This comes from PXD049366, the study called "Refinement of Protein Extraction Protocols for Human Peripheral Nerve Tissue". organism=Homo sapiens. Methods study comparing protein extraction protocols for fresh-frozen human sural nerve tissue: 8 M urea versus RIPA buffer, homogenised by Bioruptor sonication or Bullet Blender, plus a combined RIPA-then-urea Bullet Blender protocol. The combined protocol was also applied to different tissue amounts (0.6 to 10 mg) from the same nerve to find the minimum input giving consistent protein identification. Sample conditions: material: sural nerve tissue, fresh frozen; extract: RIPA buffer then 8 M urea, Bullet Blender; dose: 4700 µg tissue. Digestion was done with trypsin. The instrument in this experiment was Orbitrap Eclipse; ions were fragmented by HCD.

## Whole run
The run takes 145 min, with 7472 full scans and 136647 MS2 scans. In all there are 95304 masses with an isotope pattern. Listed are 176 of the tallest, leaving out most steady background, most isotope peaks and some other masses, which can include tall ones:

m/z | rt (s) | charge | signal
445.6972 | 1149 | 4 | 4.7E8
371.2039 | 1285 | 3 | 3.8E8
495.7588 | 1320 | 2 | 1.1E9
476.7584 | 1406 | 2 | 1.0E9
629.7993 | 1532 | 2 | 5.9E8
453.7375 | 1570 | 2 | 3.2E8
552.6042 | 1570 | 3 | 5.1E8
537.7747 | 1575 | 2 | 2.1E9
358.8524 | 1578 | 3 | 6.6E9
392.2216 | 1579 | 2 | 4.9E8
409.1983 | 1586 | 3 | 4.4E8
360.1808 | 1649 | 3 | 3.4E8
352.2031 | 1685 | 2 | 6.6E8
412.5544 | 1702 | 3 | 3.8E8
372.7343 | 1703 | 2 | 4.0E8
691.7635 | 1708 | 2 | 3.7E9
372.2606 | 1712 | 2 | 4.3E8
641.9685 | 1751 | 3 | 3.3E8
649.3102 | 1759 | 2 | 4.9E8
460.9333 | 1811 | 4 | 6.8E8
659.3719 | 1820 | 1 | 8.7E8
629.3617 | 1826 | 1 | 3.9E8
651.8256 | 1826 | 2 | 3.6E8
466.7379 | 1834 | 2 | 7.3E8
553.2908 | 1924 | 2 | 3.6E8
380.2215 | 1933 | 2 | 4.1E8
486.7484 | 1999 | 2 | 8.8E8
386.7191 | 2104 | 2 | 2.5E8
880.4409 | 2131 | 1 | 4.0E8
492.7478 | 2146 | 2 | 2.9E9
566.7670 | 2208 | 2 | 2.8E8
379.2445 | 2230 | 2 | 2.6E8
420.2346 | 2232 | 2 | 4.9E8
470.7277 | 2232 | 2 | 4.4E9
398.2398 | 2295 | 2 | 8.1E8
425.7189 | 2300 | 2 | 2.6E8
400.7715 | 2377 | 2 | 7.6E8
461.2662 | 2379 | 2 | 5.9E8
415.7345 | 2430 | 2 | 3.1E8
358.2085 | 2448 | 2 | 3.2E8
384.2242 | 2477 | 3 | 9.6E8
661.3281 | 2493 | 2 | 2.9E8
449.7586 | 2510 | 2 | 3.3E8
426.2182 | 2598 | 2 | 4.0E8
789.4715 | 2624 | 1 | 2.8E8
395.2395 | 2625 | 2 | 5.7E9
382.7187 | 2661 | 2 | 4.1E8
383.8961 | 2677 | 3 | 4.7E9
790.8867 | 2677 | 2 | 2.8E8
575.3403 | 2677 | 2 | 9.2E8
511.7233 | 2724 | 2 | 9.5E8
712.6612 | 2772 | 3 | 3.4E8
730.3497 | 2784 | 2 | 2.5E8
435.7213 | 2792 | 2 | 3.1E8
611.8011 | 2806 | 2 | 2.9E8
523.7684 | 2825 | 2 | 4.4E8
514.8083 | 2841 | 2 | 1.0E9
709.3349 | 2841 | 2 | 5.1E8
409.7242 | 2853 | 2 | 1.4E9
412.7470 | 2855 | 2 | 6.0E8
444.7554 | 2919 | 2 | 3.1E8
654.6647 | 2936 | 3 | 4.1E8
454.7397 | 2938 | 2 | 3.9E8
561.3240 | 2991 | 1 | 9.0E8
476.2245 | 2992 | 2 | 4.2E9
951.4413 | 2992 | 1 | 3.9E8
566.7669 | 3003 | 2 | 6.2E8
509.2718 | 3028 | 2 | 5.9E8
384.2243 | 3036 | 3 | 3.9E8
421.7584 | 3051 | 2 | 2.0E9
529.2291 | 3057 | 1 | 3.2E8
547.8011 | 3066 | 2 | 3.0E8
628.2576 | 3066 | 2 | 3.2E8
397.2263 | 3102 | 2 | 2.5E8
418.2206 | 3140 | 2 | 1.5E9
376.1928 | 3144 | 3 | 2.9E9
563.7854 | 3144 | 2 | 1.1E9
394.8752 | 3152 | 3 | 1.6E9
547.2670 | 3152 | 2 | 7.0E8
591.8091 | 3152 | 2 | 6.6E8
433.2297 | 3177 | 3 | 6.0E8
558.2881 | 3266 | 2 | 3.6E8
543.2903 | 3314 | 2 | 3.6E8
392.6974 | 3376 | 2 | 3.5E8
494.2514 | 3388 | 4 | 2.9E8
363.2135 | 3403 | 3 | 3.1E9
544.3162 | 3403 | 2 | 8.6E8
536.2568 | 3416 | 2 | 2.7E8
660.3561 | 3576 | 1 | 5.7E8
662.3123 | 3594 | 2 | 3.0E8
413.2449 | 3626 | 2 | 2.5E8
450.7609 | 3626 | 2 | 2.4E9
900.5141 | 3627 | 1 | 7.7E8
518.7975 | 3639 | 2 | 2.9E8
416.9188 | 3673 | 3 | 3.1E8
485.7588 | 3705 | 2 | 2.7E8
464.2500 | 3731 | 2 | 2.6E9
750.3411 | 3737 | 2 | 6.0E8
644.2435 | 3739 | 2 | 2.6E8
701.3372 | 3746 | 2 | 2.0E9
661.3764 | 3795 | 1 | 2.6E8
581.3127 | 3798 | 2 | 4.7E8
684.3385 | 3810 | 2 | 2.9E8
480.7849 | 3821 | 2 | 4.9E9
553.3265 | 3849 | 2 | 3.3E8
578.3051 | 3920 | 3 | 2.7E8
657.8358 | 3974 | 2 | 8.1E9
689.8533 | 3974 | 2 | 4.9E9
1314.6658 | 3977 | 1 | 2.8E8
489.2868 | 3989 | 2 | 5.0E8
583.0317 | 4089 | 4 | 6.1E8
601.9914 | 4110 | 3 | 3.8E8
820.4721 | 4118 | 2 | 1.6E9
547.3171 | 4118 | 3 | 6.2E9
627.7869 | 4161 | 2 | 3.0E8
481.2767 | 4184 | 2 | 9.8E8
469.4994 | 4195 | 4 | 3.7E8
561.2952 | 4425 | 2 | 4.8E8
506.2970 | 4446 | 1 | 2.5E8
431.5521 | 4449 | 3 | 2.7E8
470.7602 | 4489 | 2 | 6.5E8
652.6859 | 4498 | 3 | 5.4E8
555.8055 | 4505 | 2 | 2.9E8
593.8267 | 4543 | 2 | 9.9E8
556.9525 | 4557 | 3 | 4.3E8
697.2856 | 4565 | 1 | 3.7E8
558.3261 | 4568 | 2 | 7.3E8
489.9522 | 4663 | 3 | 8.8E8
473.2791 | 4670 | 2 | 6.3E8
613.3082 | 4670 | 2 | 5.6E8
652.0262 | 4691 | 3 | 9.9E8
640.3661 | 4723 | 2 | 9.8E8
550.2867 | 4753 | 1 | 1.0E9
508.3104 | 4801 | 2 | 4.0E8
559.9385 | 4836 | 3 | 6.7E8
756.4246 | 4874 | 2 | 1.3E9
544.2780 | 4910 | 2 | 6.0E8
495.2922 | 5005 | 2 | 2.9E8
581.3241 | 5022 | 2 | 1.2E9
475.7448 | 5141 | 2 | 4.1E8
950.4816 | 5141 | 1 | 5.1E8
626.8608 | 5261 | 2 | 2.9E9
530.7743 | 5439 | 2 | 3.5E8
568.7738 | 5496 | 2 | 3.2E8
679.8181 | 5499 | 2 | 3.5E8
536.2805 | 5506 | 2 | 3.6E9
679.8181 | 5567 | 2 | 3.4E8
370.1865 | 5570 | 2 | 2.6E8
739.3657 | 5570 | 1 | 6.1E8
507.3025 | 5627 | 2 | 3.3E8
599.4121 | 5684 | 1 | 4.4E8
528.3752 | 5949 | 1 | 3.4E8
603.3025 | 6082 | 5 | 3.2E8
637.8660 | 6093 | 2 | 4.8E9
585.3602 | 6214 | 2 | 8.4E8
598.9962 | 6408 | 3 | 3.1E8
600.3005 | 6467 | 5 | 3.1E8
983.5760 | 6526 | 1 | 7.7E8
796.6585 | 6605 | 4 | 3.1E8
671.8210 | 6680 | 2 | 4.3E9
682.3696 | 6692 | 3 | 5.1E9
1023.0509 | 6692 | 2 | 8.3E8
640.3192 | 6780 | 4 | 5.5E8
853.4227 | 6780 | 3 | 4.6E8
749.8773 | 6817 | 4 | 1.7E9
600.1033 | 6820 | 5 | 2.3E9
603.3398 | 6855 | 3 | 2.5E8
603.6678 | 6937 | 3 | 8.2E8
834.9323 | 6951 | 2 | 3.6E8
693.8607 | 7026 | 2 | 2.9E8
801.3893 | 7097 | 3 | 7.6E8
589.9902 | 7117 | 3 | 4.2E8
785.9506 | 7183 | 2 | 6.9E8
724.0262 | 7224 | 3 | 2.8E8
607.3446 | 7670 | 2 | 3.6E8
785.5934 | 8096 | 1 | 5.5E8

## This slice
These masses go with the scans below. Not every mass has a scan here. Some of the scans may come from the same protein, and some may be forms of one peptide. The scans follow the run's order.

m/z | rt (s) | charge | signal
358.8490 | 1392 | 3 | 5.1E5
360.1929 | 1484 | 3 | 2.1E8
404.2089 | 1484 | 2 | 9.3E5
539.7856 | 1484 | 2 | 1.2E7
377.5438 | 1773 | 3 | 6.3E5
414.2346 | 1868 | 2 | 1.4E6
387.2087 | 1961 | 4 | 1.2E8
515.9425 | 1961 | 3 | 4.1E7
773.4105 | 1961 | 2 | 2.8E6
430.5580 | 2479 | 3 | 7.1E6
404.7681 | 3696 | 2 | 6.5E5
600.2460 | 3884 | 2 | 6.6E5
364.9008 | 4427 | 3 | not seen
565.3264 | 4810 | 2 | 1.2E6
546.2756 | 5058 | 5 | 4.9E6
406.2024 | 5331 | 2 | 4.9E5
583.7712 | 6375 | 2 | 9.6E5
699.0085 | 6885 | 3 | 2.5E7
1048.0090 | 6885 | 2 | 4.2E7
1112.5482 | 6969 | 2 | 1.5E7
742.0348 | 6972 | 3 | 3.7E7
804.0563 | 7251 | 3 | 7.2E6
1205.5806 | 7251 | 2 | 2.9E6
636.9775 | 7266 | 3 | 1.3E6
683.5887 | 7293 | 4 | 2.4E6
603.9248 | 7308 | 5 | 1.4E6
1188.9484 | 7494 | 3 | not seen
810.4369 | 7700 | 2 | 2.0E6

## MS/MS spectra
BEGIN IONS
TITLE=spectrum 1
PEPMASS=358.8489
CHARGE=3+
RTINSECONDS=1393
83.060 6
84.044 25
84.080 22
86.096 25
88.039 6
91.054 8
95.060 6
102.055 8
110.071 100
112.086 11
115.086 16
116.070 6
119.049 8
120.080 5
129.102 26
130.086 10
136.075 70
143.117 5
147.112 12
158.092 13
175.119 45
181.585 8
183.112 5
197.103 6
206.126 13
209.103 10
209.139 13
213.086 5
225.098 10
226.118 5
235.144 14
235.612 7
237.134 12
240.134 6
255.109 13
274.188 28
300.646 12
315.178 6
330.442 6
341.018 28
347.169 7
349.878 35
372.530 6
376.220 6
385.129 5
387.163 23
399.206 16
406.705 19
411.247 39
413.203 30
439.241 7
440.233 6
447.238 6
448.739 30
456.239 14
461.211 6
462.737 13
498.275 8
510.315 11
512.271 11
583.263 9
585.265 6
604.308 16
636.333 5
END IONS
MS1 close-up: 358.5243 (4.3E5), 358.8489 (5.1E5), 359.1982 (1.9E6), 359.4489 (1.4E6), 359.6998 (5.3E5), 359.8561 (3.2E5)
Possible sequences:
- YVAHSGIGDR (near certain)
Explained peaks: 86.10 imm. L/I, 88.04 imm. D, 110.07 imm. H, 112.09 imm. R-NH3, 136.08 imm. Y, 158.09 y1-NH3, 175.12 y1, 235.14 a2, 347.17 y3, 406.71 y8++, 447.24 y9-H2O++, 456.24 y9++, 604.31 y6

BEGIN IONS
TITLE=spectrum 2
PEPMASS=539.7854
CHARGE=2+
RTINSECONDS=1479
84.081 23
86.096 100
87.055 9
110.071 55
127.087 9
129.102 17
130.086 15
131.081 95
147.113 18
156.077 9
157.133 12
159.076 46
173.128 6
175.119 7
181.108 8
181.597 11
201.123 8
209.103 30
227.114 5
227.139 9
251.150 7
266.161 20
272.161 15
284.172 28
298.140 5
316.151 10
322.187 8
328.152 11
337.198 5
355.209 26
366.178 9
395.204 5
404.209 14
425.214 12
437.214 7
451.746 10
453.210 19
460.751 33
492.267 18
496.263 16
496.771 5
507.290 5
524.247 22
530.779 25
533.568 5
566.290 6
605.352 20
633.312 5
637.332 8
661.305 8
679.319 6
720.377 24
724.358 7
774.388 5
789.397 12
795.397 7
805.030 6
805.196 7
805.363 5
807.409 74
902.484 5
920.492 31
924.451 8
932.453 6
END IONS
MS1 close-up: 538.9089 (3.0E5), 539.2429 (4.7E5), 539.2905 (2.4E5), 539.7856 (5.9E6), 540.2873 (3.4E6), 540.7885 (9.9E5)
Possible sequences:
- SALSDLHAHK (near certain)
Explained peaks: 84.08 imm. K-NH3, 86.10 imm. L/I, 110.07 imm. H, 129.10 y1-H2O, 130.09 y1-NH3, 131.08 a2, 147.11 y1, 159.08 b2, 173.13 internal LS-CO, 181.11 internal HA-CO, 201.12 internal LS, 209.10 internal HA, 251.15 internal LH, 266.16 y2-H2O, 272.16 b3, 284.17 y2, 298.14 internal LSD-H2O, 316.15 internal LSD, 322.19 internal LHA, 337.20 y3-H2O, 355.21 y3, 366.18 internal DLH, 395.20 y7-H2O++, 404.21 y7++, 437.21 internal DLHA, 451.75 y8-H2O++, 453.21 internal SDLH, 460.75 y8++, 492.27 y4, 530.78 p-H2O++, 605.35 y5, 720.38 y6, 724.36 b7, 789.40 y7-H2O, 795.40 b8, 807.41 y7, 902.48 y8-H2O, 920.49 y8, 932.45 b9

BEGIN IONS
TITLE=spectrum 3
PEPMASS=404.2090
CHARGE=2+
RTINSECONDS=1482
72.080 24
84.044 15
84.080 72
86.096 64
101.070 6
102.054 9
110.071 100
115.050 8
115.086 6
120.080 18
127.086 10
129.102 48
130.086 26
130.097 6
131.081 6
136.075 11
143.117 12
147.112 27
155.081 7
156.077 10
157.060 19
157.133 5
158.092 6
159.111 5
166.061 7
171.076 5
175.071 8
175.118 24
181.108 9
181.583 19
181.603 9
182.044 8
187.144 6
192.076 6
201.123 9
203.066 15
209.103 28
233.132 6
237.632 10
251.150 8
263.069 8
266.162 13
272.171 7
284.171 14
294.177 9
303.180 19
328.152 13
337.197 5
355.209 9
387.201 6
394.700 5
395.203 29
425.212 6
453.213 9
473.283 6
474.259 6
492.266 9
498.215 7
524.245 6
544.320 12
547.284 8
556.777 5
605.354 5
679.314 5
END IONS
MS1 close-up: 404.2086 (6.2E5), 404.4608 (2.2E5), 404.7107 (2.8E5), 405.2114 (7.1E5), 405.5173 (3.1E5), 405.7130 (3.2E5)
Against scan 2, the neutral mass is about 271.15 Da lighter. The two peak together, so the shorter may have broken off the longer in the ion source. Shared peaks include scan 2's y1, y2, y3, y4 and y5. Moved by the same mass: that scan's b7 to 453.21 (b4 here), b8 to 524.25 (b5 here).
Possible sequences:
- SDLHAHK (near certain)
Explained peaks: 84.08 imm. K-NH3, 86.10 imm. L/I, 110.07 imm. H, 129.10 y1-H2O, 130.09 y1-NH3, 147.11 y1, 175.07 a2, 203.07 b2, 266.16 y2-H2O, 284.17 y2, 303.18 y5++, 337.20 y3-H2O, 355.21 y3, 395.20 p-H2O++, 425.21 a4, 453.21 b4, 474.26 y4-H2O, 492.27 y4, 524.25 b5, 605.35 y5

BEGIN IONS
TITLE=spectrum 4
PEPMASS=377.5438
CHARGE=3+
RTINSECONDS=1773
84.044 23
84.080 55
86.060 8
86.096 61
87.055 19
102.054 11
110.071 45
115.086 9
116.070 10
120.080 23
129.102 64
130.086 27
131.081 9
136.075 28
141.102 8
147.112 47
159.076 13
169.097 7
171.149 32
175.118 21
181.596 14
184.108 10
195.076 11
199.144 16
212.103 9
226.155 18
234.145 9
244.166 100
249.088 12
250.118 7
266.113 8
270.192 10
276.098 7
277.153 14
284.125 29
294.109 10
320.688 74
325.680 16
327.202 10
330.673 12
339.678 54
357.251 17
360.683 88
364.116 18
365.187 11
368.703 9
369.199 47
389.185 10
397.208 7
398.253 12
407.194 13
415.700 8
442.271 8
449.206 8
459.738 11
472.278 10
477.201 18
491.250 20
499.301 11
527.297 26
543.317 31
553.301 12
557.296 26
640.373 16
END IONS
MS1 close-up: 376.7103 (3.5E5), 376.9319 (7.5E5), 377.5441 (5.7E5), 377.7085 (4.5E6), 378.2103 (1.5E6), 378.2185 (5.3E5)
Possible sequences:
- RLQELDAASK (near certain)
Explained peaks: 84.04 imm. E-H2O, 84.08 imm. K-NH3, 86.10 imm. L/I, 102.05 imm. E, 129.10 y1-H2O, 130.09 y1-NH3, 147.11 y1, 234.15 y2, 270.19 b2, 320.69 b5++, 369.20 b6-H2O++, 398.25 b3, 491.25 y5, 499.30 a4, 527.30 b4, 640.37 b5

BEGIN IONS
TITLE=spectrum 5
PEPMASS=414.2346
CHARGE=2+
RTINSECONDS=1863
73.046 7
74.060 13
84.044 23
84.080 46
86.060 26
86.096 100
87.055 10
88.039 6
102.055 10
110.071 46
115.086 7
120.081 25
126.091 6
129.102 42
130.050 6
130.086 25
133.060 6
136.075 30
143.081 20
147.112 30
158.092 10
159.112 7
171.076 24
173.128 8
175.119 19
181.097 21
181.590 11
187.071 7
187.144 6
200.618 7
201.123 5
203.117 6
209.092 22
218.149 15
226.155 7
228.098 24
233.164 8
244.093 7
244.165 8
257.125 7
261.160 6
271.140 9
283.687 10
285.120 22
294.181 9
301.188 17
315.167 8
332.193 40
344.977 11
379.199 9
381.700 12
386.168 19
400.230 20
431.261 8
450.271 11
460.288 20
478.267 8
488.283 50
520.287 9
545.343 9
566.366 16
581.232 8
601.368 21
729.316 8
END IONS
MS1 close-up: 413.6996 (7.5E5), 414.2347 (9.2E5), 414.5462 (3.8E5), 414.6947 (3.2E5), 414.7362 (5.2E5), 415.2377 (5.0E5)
Possible sequences:
- EPLGVNAK (near certain)
Explained peaks: 84.04 imm. E-H2O, 84.08 imm. K-NH3, 86.10 imm. L/I, 87.06 imm. N, 102.06 a1, 129.10 y1-H2O, 130.09 y1-NH3, 147.11 y1, 201.12 y2-NH3, 209.09 b2-H2O, 218.15 y2, 271.14 internal GVN, 301.19 y6++, 315.17 y3-NH3, 332.19 y3, 379.20 b4-H2O, 431.26 y4, 478.27 b5-H2O, 488.28 y5, 601.37 y6

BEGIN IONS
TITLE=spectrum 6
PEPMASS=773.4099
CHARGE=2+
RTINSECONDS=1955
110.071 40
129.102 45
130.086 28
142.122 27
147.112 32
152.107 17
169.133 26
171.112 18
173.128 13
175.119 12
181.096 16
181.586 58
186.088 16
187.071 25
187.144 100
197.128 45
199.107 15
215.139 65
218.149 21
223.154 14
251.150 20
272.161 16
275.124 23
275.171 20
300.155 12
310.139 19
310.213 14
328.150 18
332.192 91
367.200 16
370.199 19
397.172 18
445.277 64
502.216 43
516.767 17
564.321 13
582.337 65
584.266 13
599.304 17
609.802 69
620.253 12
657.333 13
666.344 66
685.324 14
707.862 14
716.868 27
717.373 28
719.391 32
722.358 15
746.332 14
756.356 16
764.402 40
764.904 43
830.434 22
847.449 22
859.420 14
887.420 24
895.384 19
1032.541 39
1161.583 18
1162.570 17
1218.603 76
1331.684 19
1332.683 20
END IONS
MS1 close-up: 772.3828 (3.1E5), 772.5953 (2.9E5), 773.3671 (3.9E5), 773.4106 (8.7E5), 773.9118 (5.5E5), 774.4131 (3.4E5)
Possible sequences:
- LTIGEGQQHHLGGAK (near certain)
Explained peaks: 110.07 imm. H, 129.10 y1-H2O, 130.09 y1-NH3, 147.11 y1, 171.11 internal IG, 186.09 internal GQ, 187.07 internal GE, 187.14 a2, 197.13 b2-H2O, 215.14 b2, 218.15 y2, 223.15 internal HL-CO, 251.15 internal HL, 272.16 internal TIG, 275.12 internal HH, 275.17 y3, 300.16 internal IGE, 310.21 b3-H2O, 332.19 y4, 445.28 y5, 516.77 y10++, 582.34 y6, 599.30 b11-NH3++, 609.80 y12++, 657.33 y13-H2O++, 666.34 y13++, 707.86 y14-H2O++, 716.87 y14++, 717.37 y14++ iso1, 719.39 y7, 764.40 p-H2O++, 764.90 p-NH3++, 830.43 y8-NH3, 847.45 y8, 1032.54 y10, 1161.58 y11, 1218.60 y12, 1331.68 y13, 1332.68 y13 iso1

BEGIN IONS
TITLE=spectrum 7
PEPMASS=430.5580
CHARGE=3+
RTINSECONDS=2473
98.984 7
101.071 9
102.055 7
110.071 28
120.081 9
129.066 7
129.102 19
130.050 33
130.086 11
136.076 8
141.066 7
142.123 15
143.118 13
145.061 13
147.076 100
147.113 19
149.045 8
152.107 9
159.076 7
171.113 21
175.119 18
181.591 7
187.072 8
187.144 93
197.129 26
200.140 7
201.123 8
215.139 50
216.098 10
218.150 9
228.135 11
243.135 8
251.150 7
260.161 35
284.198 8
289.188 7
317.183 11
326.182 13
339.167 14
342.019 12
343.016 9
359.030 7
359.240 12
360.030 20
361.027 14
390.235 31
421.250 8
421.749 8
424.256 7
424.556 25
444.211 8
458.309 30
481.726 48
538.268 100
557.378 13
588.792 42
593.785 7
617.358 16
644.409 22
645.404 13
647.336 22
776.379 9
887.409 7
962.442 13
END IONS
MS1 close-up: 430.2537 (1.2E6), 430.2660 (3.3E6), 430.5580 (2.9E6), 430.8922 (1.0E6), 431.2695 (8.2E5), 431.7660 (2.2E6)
Compared with scan 6, this peptide measures about 256.15 Da lighter. The peaks in common include that scan's b2. Shifted by that mass, divided by the ion's charge: that scan's y6 to 326.18 (y3 here), y10 to 776.38 (y7 here), y12 to 962.44 (y9 here), y12++ to 481.73 (y9++ here), y13++ to 538.27 (y10++ here).
Possible sequences:
- LTIGEGQQHHLG (very likely)
Explained peaks: 101.07 imm. Q, 102.06 imm. E, 110.07 imm. H, 171.11 y2-H2O, 187.14 a2, 197.13 b2-H2O, 215.14 b2, 326.18 y3, 424.56 p-H2O+++, 444.21 y8-H2O++, 481.73 y9++, 538.27 y10++, 588.79 y11++, 776.38 y7, 887.41 y8-H2O, 962.44 y9

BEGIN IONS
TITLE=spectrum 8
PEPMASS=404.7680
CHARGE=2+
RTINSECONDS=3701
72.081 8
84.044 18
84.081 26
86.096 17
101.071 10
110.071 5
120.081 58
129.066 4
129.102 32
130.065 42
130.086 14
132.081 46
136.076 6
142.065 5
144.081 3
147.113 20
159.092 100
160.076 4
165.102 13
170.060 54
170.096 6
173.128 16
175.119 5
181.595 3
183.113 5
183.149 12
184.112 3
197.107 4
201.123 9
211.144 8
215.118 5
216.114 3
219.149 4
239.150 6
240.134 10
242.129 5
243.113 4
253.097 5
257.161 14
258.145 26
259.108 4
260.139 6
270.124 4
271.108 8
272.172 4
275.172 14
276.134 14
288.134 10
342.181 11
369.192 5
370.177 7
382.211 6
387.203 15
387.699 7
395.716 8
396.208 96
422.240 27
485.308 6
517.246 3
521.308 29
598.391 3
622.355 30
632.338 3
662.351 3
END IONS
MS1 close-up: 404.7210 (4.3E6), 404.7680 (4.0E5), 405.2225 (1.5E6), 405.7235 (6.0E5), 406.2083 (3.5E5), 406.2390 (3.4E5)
Possible sequences:
- PLIPLQK (toss-up)
Explained peaks: 84.04 imm. Q-NH3, 84.08 imm. K-NH3, 86.10 imm. L/I, 101.07 imm. Q, 129.10 y1-H2O, 130.09 y1-NH3, 147.11 y1, 183.15 a2, 211.14 b2, 257.16 y2-H2O, 258.15 y2-NH3, 275.17 y2, 485.31 y4, 598.39 y5

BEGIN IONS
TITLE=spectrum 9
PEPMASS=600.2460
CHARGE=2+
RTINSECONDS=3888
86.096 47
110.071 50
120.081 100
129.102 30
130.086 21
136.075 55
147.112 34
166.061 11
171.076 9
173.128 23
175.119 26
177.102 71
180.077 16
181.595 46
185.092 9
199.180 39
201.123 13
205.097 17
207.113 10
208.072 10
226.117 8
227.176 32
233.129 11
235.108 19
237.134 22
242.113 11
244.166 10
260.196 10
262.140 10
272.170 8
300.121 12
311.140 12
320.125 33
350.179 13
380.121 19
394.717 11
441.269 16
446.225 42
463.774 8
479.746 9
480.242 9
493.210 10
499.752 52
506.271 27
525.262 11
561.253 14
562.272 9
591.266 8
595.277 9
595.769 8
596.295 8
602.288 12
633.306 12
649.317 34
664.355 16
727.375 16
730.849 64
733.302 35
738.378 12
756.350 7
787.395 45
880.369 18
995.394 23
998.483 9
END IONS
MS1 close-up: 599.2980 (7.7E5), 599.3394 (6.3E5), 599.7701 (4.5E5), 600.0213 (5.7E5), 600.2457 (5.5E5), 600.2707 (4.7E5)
Possible sequences:
- GFDFGDDPSDK (near certain)
Explained peaks: 120.08 imm. F, 129.10 y1-H2O, 130.09 y1-NH3, 147.11 y1, 177.10 a2, 205.10 b2, 262.14 y2, 300.12 internal DPS, 320.13 b3, 446.23 y4, 561.25 y5, 733.30 y7, 880.37 y8, 995.39 y9

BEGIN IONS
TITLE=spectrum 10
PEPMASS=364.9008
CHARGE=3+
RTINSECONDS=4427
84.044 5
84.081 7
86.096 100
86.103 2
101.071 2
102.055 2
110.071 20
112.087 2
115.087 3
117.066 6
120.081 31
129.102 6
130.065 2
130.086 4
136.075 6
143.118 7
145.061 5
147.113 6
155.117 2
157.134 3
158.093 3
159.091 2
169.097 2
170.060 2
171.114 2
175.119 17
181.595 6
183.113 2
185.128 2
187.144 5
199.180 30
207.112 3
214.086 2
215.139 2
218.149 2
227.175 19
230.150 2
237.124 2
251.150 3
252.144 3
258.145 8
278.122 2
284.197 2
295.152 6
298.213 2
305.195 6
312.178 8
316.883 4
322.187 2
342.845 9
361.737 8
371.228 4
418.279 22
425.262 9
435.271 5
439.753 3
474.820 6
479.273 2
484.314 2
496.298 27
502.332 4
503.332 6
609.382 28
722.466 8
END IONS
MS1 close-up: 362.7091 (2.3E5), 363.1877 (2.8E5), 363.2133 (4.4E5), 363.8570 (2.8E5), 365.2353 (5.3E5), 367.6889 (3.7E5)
Possible sequences:
- SGIIIIAIHR (near certain)
Explained peaks: 86.10 imm. L/I, 110.07 imm. H, 112.09 imm. R-NH3, 117.07 a2, 143.12 internal GI-CO, 145.06 b2, 157.13 internal IA-CO, 158.09 y1-NH3, 171.11 internal GI, 175.12 y1, 185.13 internal IA, 199.18 internal II-CO, 227.18 internal II, 230.15 a3, 251.15 internal IH, 258.15 b3, 284.20 internal GII, 295.15 y2-NH3, 298.21 internal IIA, 305.20 y5++, 312.18 y2, 316.88 y8+++, 322.19 internal AIH, 361.74 y6++, 371.23 b4, 418.28 y7++, 425.26 y3, 435.27 internal IAIH, 474.82 y8++, 479.27 y4-NH3, 484.31 b5, 496.30 y4, 503.33 y9++, 609.38 y5, 722.47 y6

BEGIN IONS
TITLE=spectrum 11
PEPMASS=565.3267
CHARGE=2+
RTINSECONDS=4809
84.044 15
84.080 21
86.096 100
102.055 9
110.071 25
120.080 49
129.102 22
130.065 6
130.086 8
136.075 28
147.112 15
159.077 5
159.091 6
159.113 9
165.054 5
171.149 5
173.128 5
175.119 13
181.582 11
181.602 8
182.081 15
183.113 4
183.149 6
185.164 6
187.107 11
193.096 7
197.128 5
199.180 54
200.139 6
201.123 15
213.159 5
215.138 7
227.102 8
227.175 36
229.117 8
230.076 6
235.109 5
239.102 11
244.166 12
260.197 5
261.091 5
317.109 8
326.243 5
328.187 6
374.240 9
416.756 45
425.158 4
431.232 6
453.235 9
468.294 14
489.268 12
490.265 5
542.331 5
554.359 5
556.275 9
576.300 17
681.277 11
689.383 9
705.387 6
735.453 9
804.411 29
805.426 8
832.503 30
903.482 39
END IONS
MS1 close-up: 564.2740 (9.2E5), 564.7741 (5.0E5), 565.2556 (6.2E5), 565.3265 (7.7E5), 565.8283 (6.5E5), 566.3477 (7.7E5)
Possible sequences:
- ILVDISN(deam)NLK (very likely)
- ILVDISNN(deam)LK (long shot)
Explained peaks for the leading candidate: 84.08 imm. K-NH3, 86.10 imm. L/I, 129.10 y1-H2O, 130.09 y1-NH3, 147.11 y1, 199.18 a2, 227.18 b2, 260.20 y2, 317.11 internal SN(deam)N, 326.24 b3, 328.19 internal LVD, 374.24 y3, 489.27 y4, 554.36 b5, 576.30 y5, 689.38 y6, 804.41 y7, 903.48 y8

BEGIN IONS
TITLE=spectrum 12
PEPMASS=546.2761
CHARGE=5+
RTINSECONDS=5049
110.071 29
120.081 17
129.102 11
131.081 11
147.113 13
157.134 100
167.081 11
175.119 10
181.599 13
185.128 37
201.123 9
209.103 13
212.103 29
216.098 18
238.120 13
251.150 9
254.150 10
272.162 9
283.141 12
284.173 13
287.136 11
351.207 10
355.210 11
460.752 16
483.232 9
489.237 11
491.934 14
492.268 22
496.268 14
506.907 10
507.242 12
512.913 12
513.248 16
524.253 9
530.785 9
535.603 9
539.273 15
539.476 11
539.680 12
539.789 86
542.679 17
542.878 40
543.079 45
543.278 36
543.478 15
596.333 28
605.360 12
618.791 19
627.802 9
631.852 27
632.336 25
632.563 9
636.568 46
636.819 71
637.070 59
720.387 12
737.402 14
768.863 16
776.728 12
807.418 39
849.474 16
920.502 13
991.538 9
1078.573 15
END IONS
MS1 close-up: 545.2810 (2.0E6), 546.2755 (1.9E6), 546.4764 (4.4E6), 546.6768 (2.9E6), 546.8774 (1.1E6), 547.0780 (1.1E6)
Relative to scan 2, the neutral mass is about 1648.79 Da heavier. Recurring here: that scan's y2, y3, y4, y5, y6, y7, y8 and y8++.
Possible sequences:
- ALTNAVAHVDDM(ox)PNALSALSDLHAHK (very likely)
Explained peaks: 110.07 imm. H, 129.10 y1-H2O, 147.11 y1, 157.13 a2, 185.13 b2, 201.12 internal LS, 209.10 internal AH, 212.10 internal PN, 216.10 internal TN, 238.12 y4-NH3++, 251.15 internal LH, 254.15 internal ALS-H2O, 272.16 internal ALS, 283.14 internal PNA, 284.17 y2, 287.14 internal TNA, 355.21 y3, 460.75 y8++, 491.93 y14+++, 492.27 y4, 496.27 y9++, 530.79 y10-H2O++, 539.79 y10++, 542.68 p-H2O^5, 542.88 p-NH3^5, 543.08 p-NH3^5 iso1, 543.28 p-NH3^5 iso2, 543.48 p-NH3^5 iso3, 596.33 y11++, 605.36 y5, 618.79 b12-H2O++, 627.80 b12++, 631.85 y12++, 720.39 y6, 737.40 y14++, 768.86 b15++, 776.73 y22+++, 807.42 y7, 920.50 y8, 991.54 y9, 1078.57 y10

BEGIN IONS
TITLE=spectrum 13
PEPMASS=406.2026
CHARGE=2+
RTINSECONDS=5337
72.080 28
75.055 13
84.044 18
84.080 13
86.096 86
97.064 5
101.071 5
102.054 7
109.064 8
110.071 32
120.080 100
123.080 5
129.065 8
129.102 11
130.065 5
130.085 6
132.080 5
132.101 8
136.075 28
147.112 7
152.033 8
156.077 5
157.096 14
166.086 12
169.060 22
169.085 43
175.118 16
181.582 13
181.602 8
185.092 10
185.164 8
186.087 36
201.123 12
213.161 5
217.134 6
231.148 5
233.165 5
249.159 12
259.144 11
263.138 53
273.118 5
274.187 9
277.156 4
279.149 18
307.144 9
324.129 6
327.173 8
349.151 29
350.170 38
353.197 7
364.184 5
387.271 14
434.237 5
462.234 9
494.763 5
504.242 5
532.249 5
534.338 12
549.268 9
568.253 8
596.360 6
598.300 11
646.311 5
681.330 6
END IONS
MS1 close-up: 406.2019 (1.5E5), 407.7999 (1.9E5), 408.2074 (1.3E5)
Possible sequences:
- GQYISPF (very likely)
Explained peaks: 84.04 imm. Q-NH3, 86.10 imm. L/I, 101.07 imm. Q, 120.08 imm. F, 136.08 imm. Y, 157.10 internal SP-CO, 166.09 y1, 169.06 b2-NH3, 185.09 internal SP, 186.09 b2, 201.12 internal IS, 249.16 internal YI-CO, 263.14 y2, 277.16 internal YI, 349.15 b3, 350.17 y3, 364.18 internal YIS, 434.24 a4, 462.23 b4, 549.27 b5

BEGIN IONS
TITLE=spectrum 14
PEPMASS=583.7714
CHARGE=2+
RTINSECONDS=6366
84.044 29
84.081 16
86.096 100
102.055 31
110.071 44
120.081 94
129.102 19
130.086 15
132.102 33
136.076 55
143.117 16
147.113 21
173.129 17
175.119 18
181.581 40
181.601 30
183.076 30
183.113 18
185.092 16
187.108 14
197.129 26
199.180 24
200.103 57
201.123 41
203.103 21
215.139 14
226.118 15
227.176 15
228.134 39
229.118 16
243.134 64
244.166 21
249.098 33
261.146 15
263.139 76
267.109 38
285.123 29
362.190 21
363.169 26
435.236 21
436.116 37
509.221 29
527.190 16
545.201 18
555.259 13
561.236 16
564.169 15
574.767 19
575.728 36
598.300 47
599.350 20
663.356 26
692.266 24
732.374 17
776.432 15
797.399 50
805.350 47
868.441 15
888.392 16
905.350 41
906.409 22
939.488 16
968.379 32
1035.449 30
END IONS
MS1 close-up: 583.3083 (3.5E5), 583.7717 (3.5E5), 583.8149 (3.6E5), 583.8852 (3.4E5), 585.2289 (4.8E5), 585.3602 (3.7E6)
Possible sequences:
- EHYDFLTEL (near certain)
Explained peaks: 84.04 imm. E-H2O, 86.10 imm. L/I, 102.06 a1, 110.07 imm. H, 120.08 imm. F, 132.10 y1, 136.08 imm. Y, 243.13 y2-H2O, 249.10 b2-H2O, 261.15 y2, 267.11 b2, 362.19 y3, 509.22 b8-H2O++, 527.19 b4-H2O, 545.20 b4, 574.77 p-H2O++, 692.27 b5, 805.35 b6, 888.39 b7-H2O, 906.41 b7, 1035.45 b8

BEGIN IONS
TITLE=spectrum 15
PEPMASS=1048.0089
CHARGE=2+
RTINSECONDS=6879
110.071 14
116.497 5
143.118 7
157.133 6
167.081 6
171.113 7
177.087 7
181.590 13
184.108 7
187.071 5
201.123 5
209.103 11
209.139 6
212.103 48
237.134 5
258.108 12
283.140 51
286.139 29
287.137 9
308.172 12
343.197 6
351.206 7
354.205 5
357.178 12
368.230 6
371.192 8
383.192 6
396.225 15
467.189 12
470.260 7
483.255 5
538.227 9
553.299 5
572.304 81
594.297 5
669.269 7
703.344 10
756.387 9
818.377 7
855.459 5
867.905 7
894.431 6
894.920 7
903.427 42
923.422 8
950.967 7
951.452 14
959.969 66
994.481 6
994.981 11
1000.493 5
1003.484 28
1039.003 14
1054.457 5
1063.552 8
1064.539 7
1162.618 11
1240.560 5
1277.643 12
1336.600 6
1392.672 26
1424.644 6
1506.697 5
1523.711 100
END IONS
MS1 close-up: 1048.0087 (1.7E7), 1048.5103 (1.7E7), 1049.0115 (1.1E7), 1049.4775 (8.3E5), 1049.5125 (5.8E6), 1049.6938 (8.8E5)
Possible sequences:
- VADALTNAVAHVDDMPNALSA (near certain)
Explained peaks: 110.07 imm. H, 143.12 a2, 171.11 b2, 177.09 y2, 184.11 internal PN-CO, 187.07 internal AD, 201.12 internal LS, 209.10 internal AH, 209.14 internal HV-CO, 212.10 internal PN, 237.13 internal HV, 258.11 internal ADA, 283.14 internal PNA, 286.14 b3, 287.14 internal TNA, 308.17 internal VAH, 343.20 y4-H2O, 357.18 b4, 371.19 internal ADAL, 396.23 internal PNAL, 467.19 internal HVDD, 470.26 b5, 483.26 internal PNALS, 553.30 b6-H2O, 572.30 y6, 703.34 y7, 756.39 b8, 818.38 y8, 855.46 b9, 867.91 b17++, 894.92 b18-NH3++, 903.43 b18++, 950.97 b19-H2O++, 951.45 b19-NH3++, 959.97 b19++, 994.48 b20-H2O++, 994.98 b20-NH3++, 1003.48 b20++, 1039.00 p-H2O++, 1063.55 b11, 1162.62 b12, 1240.56 y12, 1277.64 b13, 1392.67 b14, 1506.70 b15-NH3, 1523.71 b15

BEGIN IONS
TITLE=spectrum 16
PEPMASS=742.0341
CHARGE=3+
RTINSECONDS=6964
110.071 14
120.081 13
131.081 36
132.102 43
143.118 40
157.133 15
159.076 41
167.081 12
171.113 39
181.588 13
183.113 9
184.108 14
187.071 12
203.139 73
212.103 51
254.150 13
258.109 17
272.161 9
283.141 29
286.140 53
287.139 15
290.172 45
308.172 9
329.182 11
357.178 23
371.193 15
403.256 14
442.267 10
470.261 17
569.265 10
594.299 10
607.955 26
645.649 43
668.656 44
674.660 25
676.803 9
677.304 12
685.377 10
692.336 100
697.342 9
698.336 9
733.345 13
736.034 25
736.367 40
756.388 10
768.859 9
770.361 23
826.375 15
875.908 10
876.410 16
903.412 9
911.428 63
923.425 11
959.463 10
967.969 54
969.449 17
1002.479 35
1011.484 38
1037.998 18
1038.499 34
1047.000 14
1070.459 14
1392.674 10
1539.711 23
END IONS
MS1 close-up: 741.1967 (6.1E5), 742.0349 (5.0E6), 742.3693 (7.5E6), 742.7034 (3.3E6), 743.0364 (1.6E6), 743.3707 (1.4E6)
Compared with scan 15, this peptide measures about 129.08 Da heavier. The peaks in common include that scan's b2, b3, b4, b5, b8 and b14. Shifted by that mass, divided by the ion's charge: that scan's b18++ to 967.97 (b19++ here).
Possible sequences:
- VADALTNAVAHVDDM(ox)PNALSAL (near certain)
Explained peaks: 110.07 imm. H, 131.08 internal SA-CO, 132.10 y1, 143.12 a2, 159.08 internal SA, 171.11 b2, 184.11 internal PN-CO, 187.07 internal AD, 203.14 y2, 212.10 internal PN, 258.11 internal ADA, 272.16 y3-H2O, 283.14 internal PNA, 286.14 b3, 290.17 y3, 308.17 internal VAH, 329.18 a4, 357.18 b4, 371.19 internal ADAL, 403.26 y4, 442.27 a5, 470.26 b5, 736.03 p-H2O+++, 736.37 p-NH3+++, 756.39 b8, 770.36 b15++, 875.91 b17++, 876.41 b17++ iso1, 911.43 b18++, 959.46 b19-NH3++, 967.97 b19++, 1002.48 b20-H2O++, 1011.48 b20++, 1038.00 b21-H2O++, 1038.50 b21-NH3++, 1047.00 b21++, 1392.67 b14, 1539.71 b15

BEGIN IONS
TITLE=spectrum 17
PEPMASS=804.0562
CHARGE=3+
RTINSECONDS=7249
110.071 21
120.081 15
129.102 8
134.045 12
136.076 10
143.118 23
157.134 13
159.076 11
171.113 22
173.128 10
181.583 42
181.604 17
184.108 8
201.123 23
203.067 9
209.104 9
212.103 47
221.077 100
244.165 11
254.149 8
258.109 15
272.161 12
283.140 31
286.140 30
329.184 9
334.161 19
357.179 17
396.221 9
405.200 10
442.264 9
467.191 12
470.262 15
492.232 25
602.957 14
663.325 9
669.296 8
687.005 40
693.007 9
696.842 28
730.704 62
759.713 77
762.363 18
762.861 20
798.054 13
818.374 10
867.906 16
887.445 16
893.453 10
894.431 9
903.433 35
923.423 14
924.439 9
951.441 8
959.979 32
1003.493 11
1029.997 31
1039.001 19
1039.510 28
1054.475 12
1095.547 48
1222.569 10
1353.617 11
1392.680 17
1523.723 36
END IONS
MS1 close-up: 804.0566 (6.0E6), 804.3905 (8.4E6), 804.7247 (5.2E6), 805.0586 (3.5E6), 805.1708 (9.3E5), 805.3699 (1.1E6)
Relative to scan 15, this peptide measures about 315.14 Da heavier. Shared peaks include that scan's b4, b5, b14, b15, b17++, b18++, b19++ and b20++. Shifted by that mass: scan 15's y2 to 492.23 (y5 here), y6 to 887.45 (y9 here).
Possible sequences:
- VADALTNAVAHVDDMPNALSALSD (near certain)
Explained peaks: 110.07 imm. H, 134.05 y1, 143.12 a2, 159.08 internal SA, 171.11 b2, 173.13 internal LS-CO, 184.11 internal PN-CO, 201.12 internal LS, 203.07 y2-H2O, 209.10 internal AH, 212.10 internal PN, 221.08 y2, 254.15 internal ALS-H2O, 258.11 internal ADA, 272.16 internal ALS, 283.14 internal PNA, 286.14 b3, 329.18 a4, 334.16 y3, 357.18 b4, 405.20 y4, 442.26 a5, 467.19 internal HVDD, 470.26 b5, 492.23 y5, 696.84 b14++, 762.36 b15++, 762.86 b15++ iso1, 798.05 p-H2O+++, 867.91 b17++, 887.45 y9, 894.43 b18-H2O++, 903.43 b18++, 959.98 b19++, 1003.49 b20++, 1030.00 b21-H2O++, 1039.00 b21++, 1039.51 b21++ iso1, 1095.55 b22++, 1392.68 b14, 1523.72 b15

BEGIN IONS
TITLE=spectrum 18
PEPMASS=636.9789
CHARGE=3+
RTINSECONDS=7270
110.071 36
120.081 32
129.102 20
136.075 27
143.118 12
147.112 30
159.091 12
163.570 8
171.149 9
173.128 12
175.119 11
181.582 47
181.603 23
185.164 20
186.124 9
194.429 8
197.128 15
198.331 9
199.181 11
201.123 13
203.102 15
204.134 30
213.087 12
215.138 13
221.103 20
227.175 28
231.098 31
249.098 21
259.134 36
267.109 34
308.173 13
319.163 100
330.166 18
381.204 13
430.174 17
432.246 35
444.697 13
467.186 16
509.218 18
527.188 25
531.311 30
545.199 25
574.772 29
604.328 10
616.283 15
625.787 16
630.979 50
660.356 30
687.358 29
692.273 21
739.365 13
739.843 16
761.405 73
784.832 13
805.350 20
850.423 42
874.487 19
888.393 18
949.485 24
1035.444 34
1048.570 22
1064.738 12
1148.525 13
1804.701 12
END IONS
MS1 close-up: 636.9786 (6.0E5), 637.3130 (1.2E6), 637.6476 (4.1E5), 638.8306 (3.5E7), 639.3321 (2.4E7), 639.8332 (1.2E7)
Relative to scan 14, the neutral mass is about 742.39 Da heavier. The peaks in common include that scan's b2, b4, b5, b6 and b8. Shifted by that mass: that scan's y1 to 874.49 (y8 here).
Possible sequences:
- EHYDFLTELTEVLN(deam)GK (near certain)
Explained peaks: 110.07 imm. H, 120.08 imm. F, 129.10 y1-H2O, 136.08 imm. Y, 147.11 y1, 186.12 y2-H2O, 197.13 internal LT-H2O, 203.10 internal TE-CO, 204.13 y2, 213.09 internal TE-H2O, 215.14 internal LT, 231.10 internal TE, 249.10 b2-H2O, 267.11 b2, 319.16 y3, 330.17 internal TEV, 381.20 y7++, 430.17 b3, 432.25 y4, 444.70 b7-H2O++, 509.22 b8-H2O++, 527.19 b4-H2O, 531.31 y5, 545.20 b4, 574.77 b9++, 616.28 b10-H2O++, 630.98 p-H2O+++, 660.36 y6, 692.27 b5, 761.41 y7, 805.35 b6, 874.49 y8, 888.39 b7-H2O, 1035.44 b8, 1148.53 b9

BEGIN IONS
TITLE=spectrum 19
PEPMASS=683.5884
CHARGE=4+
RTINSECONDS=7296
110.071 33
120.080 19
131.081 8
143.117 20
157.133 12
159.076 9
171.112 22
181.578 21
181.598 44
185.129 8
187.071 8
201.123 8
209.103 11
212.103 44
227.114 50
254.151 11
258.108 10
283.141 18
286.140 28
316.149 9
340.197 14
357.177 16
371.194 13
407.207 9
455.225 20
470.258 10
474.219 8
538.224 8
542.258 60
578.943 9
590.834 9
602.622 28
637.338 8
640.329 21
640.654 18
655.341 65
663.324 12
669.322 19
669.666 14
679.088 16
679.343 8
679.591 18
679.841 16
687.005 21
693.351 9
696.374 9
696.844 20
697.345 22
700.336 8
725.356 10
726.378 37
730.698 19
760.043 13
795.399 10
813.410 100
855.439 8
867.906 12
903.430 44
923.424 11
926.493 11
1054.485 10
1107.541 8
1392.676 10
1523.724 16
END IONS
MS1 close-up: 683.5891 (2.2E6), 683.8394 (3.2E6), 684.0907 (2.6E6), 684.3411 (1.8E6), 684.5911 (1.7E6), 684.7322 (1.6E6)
Against scan 17, the neutral mass is about 321.18 Da heavier. Shared peaks include scan 17's b3, b4, b5, b14, b14++, b15, b17++ and b18++. Shifted by that mass: scan 17's y1 to 455.23 (y4 here), y2 to 542.26 (y5 here), y3 to 655.34 (y6 here), y4 to 726.38 (y7 here), y5 to 813.41 (y8 here).
Possible sequences:
- VADALTNAVAHVDDMPNALSALSDLHA (near certain)
Explained peaks: 110.07 imm. H, 131.08 internal SA-CO, 143.12 a2, 157.13 internal AL-CO, 159.08 internal SA, 171.11 b2, 185.13 internal AL, 187.07 internal AD, 201.12 internal LS, 209.10 y2-H2O, 212.10 internal PN, 227.11 y2, 258.11 internal ADA, 283.14 internal PNA, 286.14 b3, 316.15 internal LSD, 340.20 y3, 357.18 b4, 371.19 internal ADAL, 407.21 y8++, 455.23 y4, 470.26 b5, 542.26 y5, 602.62 y17+++, 637.34 y6-H2O, 655.34 y6, 679.09 p-H2O++++, 679.34 p-H2O++++ iso1, 679.59 p-H2O++++ iso2, 679.84 p-H2O++++ iso3, 696.84 b14++, 697.35 b14++ iso1, 726.38 y7, 795.40 y8-H2O, 813.41 y8, 867.91 b17++, 903.43 b18++, 926.49 b10, 1392.68 b14, 1523.72 b15

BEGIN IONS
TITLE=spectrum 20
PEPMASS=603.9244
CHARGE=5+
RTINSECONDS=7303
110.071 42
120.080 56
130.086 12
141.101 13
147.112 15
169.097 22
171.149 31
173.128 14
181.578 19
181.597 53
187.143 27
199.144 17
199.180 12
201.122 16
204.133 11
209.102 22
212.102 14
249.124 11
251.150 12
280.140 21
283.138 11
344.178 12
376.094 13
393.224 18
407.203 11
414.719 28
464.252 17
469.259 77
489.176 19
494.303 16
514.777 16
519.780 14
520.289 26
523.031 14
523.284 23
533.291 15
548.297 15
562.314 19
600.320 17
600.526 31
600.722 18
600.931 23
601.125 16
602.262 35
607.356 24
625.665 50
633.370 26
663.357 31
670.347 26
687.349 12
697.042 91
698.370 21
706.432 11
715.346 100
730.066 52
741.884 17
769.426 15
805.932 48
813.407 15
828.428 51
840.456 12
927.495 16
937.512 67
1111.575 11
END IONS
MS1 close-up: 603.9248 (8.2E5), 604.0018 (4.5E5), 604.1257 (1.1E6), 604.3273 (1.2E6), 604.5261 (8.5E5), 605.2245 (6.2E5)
Possible sequences:
- LLSHC(triox)LLVTLAAHLPAEFTPAVHASLDK (likely)
Explained peaks: 110.07 imm. H, 120.08 imm. F, 130.09 y1-NH3, 141.10 internal PA-CO, 147.11 y1, 169.10 internal PA, 173.13 internal LS-CO, 199.18 a2, 201.12 internal LS, 209.10 internal AH, 249.12 internal FT, 251.15 internal HL, 280.14 internal AAH, 376.09 internal SHC(triox), 393.22 internal LAAH, 414.72 b7++, 464.25 b8++, 469.26 y9++, 489.18 internal LSHC(triox), 514.78 b9++, 519.78 y10++, 533.29 y5, 562.31 b10-H2O++, 600.32 p-H2O^5, 600.53 p-NH3^5, 600.72 p-NH3^5 iso1, 602.26 b5, 625.67 y18+++, 663.36 y19+++, 670.35 y6, 687.35 a6, 697.04 y20+++, 715.35 b6, 730.07 y21+++, 741.88 y14++, 769.43 y7, 828.43 b7, 840.46 y8, 927.50 b8, 937.51 y9

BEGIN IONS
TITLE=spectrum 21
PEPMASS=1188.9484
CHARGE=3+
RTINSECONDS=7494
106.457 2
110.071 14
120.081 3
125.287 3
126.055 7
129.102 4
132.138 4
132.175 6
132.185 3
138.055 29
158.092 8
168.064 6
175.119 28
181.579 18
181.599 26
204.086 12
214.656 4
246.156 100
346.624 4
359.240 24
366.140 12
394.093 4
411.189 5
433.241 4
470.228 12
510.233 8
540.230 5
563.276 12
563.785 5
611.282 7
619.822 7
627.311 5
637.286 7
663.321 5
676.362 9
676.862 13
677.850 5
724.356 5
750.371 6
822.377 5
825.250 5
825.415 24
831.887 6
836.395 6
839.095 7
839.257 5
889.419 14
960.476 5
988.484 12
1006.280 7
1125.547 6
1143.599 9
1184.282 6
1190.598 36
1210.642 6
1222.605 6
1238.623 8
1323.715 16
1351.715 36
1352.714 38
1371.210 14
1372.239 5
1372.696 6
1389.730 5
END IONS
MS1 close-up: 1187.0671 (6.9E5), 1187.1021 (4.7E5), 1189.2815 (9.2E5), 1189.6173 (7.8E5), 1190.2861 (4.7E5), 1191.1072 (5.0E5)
Possible sequences:
- SGNTFRPEVHLLPPPSEELALNELVTLTC(triox)LAR (toss-up)
Explained peaks: 110.07 imm. H, 120.08 imm. F, 158.09 y1-NH3, 175.12 y1, 246.16 y2, 359.24 y3, 411.19 internal PPSE, 510.23 y4, 540.23 internal PPSEE, 563.28 b10++, 611.28 y5, 619.82 b11++, 637.29 internal PPPSEE, 663.32 b6, 676.36 b12++, 676.86 b12++ iso1, 724.36 y6, 825.42 y7, 889.42 b8, 988.48 b9, 1125.55 b10, 1238.62 b11, 1323.72 a12, 1351.72 b12, 1352.71 b12 iso1

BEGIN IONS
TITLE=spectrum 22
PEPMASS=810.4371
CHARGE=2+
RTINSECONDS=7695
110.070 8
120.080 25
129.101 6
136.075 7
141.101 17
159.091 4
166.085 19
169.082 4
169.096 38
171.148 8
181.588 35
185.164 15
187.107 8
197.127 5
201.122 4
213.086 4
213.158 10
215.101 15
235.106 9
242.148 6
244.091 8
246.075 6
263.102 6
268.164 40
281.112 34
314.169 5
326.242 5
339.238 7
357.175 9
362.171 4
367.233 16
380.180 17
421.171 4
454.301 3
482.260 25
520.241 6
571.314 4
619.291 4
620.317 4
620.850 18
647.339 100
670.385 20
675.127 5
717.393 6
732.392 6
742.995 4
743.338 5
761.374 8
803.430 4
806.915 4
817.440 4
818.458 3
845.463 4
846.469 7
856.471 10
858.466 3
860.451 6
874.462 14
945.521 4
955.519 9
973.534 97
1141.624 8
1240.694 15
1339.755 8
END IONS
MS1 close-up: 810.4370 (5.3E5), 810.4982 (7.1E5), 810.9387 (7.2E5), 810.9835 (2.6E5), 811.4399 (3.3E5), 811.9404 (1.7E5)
Possible sequences:
- VILQDFTGVPAVVDF (near certain)
Explained peaks: 120.08 imm. F, 141.10 internal PA-CO, 166.09 y1, 169.10 internal PA, 185.16 a2, 187.11 internal VD-CO, 197.13 internal VP, 213.16 b2, 215.10 internal VD, 242.15 internal LQ, 244.09 internal QD, 263.10 y2-H2O, 268.16 internal VPA, 281.11 y2, 314.17 internal VVD, 326.24 b3, 357.18 internal LQD, 362.17 y3-H2O, 367.23 internal VPAV, 380.18 y3, 421.17 internal DFTG, 454.30 b4, 482.26 internal PAVVD, 647.34 y6, 803.43 y8, 817.44 b7, 846.47 a8, 874.46 b8, 955.52 b9-H2O, 973.53 b9, 1141.62 b11, 1240.69 b12, 1339.76 b13

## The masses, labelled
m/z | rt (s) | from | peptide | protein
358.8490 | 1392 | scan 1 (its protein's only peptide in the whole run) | YVAHSGIGDR | ITIH5 (rests on one peptide)
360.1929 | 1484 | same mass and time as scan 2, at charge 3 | SALSDLHAHK | HBA1 (or a close relative)
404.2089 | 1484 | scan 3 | SDLHAHK | HBA1 (or a close relative)
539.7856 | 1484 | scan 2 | SALSDLHAHK | HBA1 (or a close relative)
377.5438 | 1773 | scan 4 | RLQELDAASK | CLTB
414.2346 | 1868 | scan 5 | EPLGVNAK | ACO1
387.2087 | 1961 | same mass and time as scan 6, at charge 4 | LTIGEGQQHHLGGAK | FGG
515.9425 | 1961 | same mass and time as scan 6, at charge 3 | LTIGEGQQHHLGGAK | FGG
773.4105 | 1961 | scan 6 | LTIGEGQQHHLGGAK | FGG
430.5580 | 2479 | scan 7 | LTIGEGQQHHLG | FGG
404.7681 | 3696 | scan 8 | PLIPLQK (only a guess) | ERBIN, if the peptide is right
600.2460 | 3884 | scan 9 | GFDFGDDPSDK | FGG
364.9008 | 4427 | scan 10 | SGIIIIAIHR | STEAP4
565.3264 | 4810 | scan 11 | ILVDISN(deam)NLK (site uncertain) | STEAP4
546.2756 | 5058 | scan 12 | ALTNAVAHVDDM(ox)PNALSALSDLHAHK | HBA1 (or a close relative)
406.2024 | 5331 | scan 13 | GQYISPF | PPA1
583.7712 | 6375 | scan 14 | EHYDFLTEL | STEAP4
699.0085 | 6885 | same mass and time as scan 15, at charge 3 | VADALTNAVAHVDDMPNALSA | HBA1 (or a close relative)
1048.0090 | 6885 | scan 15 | VADALTNAVAHVDDMPNALSA | HBA1 (or a close relative)
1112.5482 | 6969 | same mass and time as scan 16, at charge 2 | VADALTNAVAHVDDM(ox)PNALSAL | HBA1 (or a close relative)
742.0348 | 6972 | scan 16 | VADALTNAVAHVDDM(ox)PNALSAL | HBA1 (or a close relative)
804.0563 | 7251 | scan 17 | VADALTNAVAHVDDMPNALSALSD | HBA1 (or a close relative)
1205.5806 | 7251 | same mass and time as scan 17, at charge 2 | VADALTNAVAHVDDMPNALSALSD | HBA1 (or a close relative)
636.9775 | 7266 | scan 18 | EHYDFLTELTEVLN(deam)GK | STEAP4
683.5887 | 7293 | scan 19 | VADALTNAVAHVDDMPNALSALSDLHA | HBA1 (or a close relative)
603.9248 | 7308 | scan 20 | LLSHC(triox)LLVTLAAHLPAEFTPAVHASLDK (uncertain) | HBA1 (or a close relative), if the peptide is right
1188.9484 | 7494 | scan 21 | SGNTFRPEVHLLPPPSEELALNELVTLTC(triox)LAR (only a guess) | Immunoglobulin alpha-2 heavy chain (P0DOX2) (or a close relative), if the peptide is right
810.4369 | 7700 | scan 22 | VILQDFTGVPAVVDF | ACO1

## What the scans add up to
- Scans 2, 3, 12, 15, 16, 17 and 19: 7 peptides of Hemoglobin subunit alpha (HBA1, P69905). These scans cover residues 63-91 of its 142 residues. Scan 20 may belong here too.
- Scans 5 and 22: 2 peptides of Cytoplasmic aconitate hydratase (ACO1, P21399). These scans cover residues 83-97 and 573-580 of its 889 residues.
- Scans 6, 7 and 9: 3 peptides of Fibrinogen gamma chain (FGG, P02679). These scans cover residues 318-328 and 418-432 of its 453 residues.
- Scans 10, 11, 14 and 18: 4 peptides of Metalloreductase STEAP4 (STEAP4, Q687X5). These scans cover residues 74-109 of its 459 residues.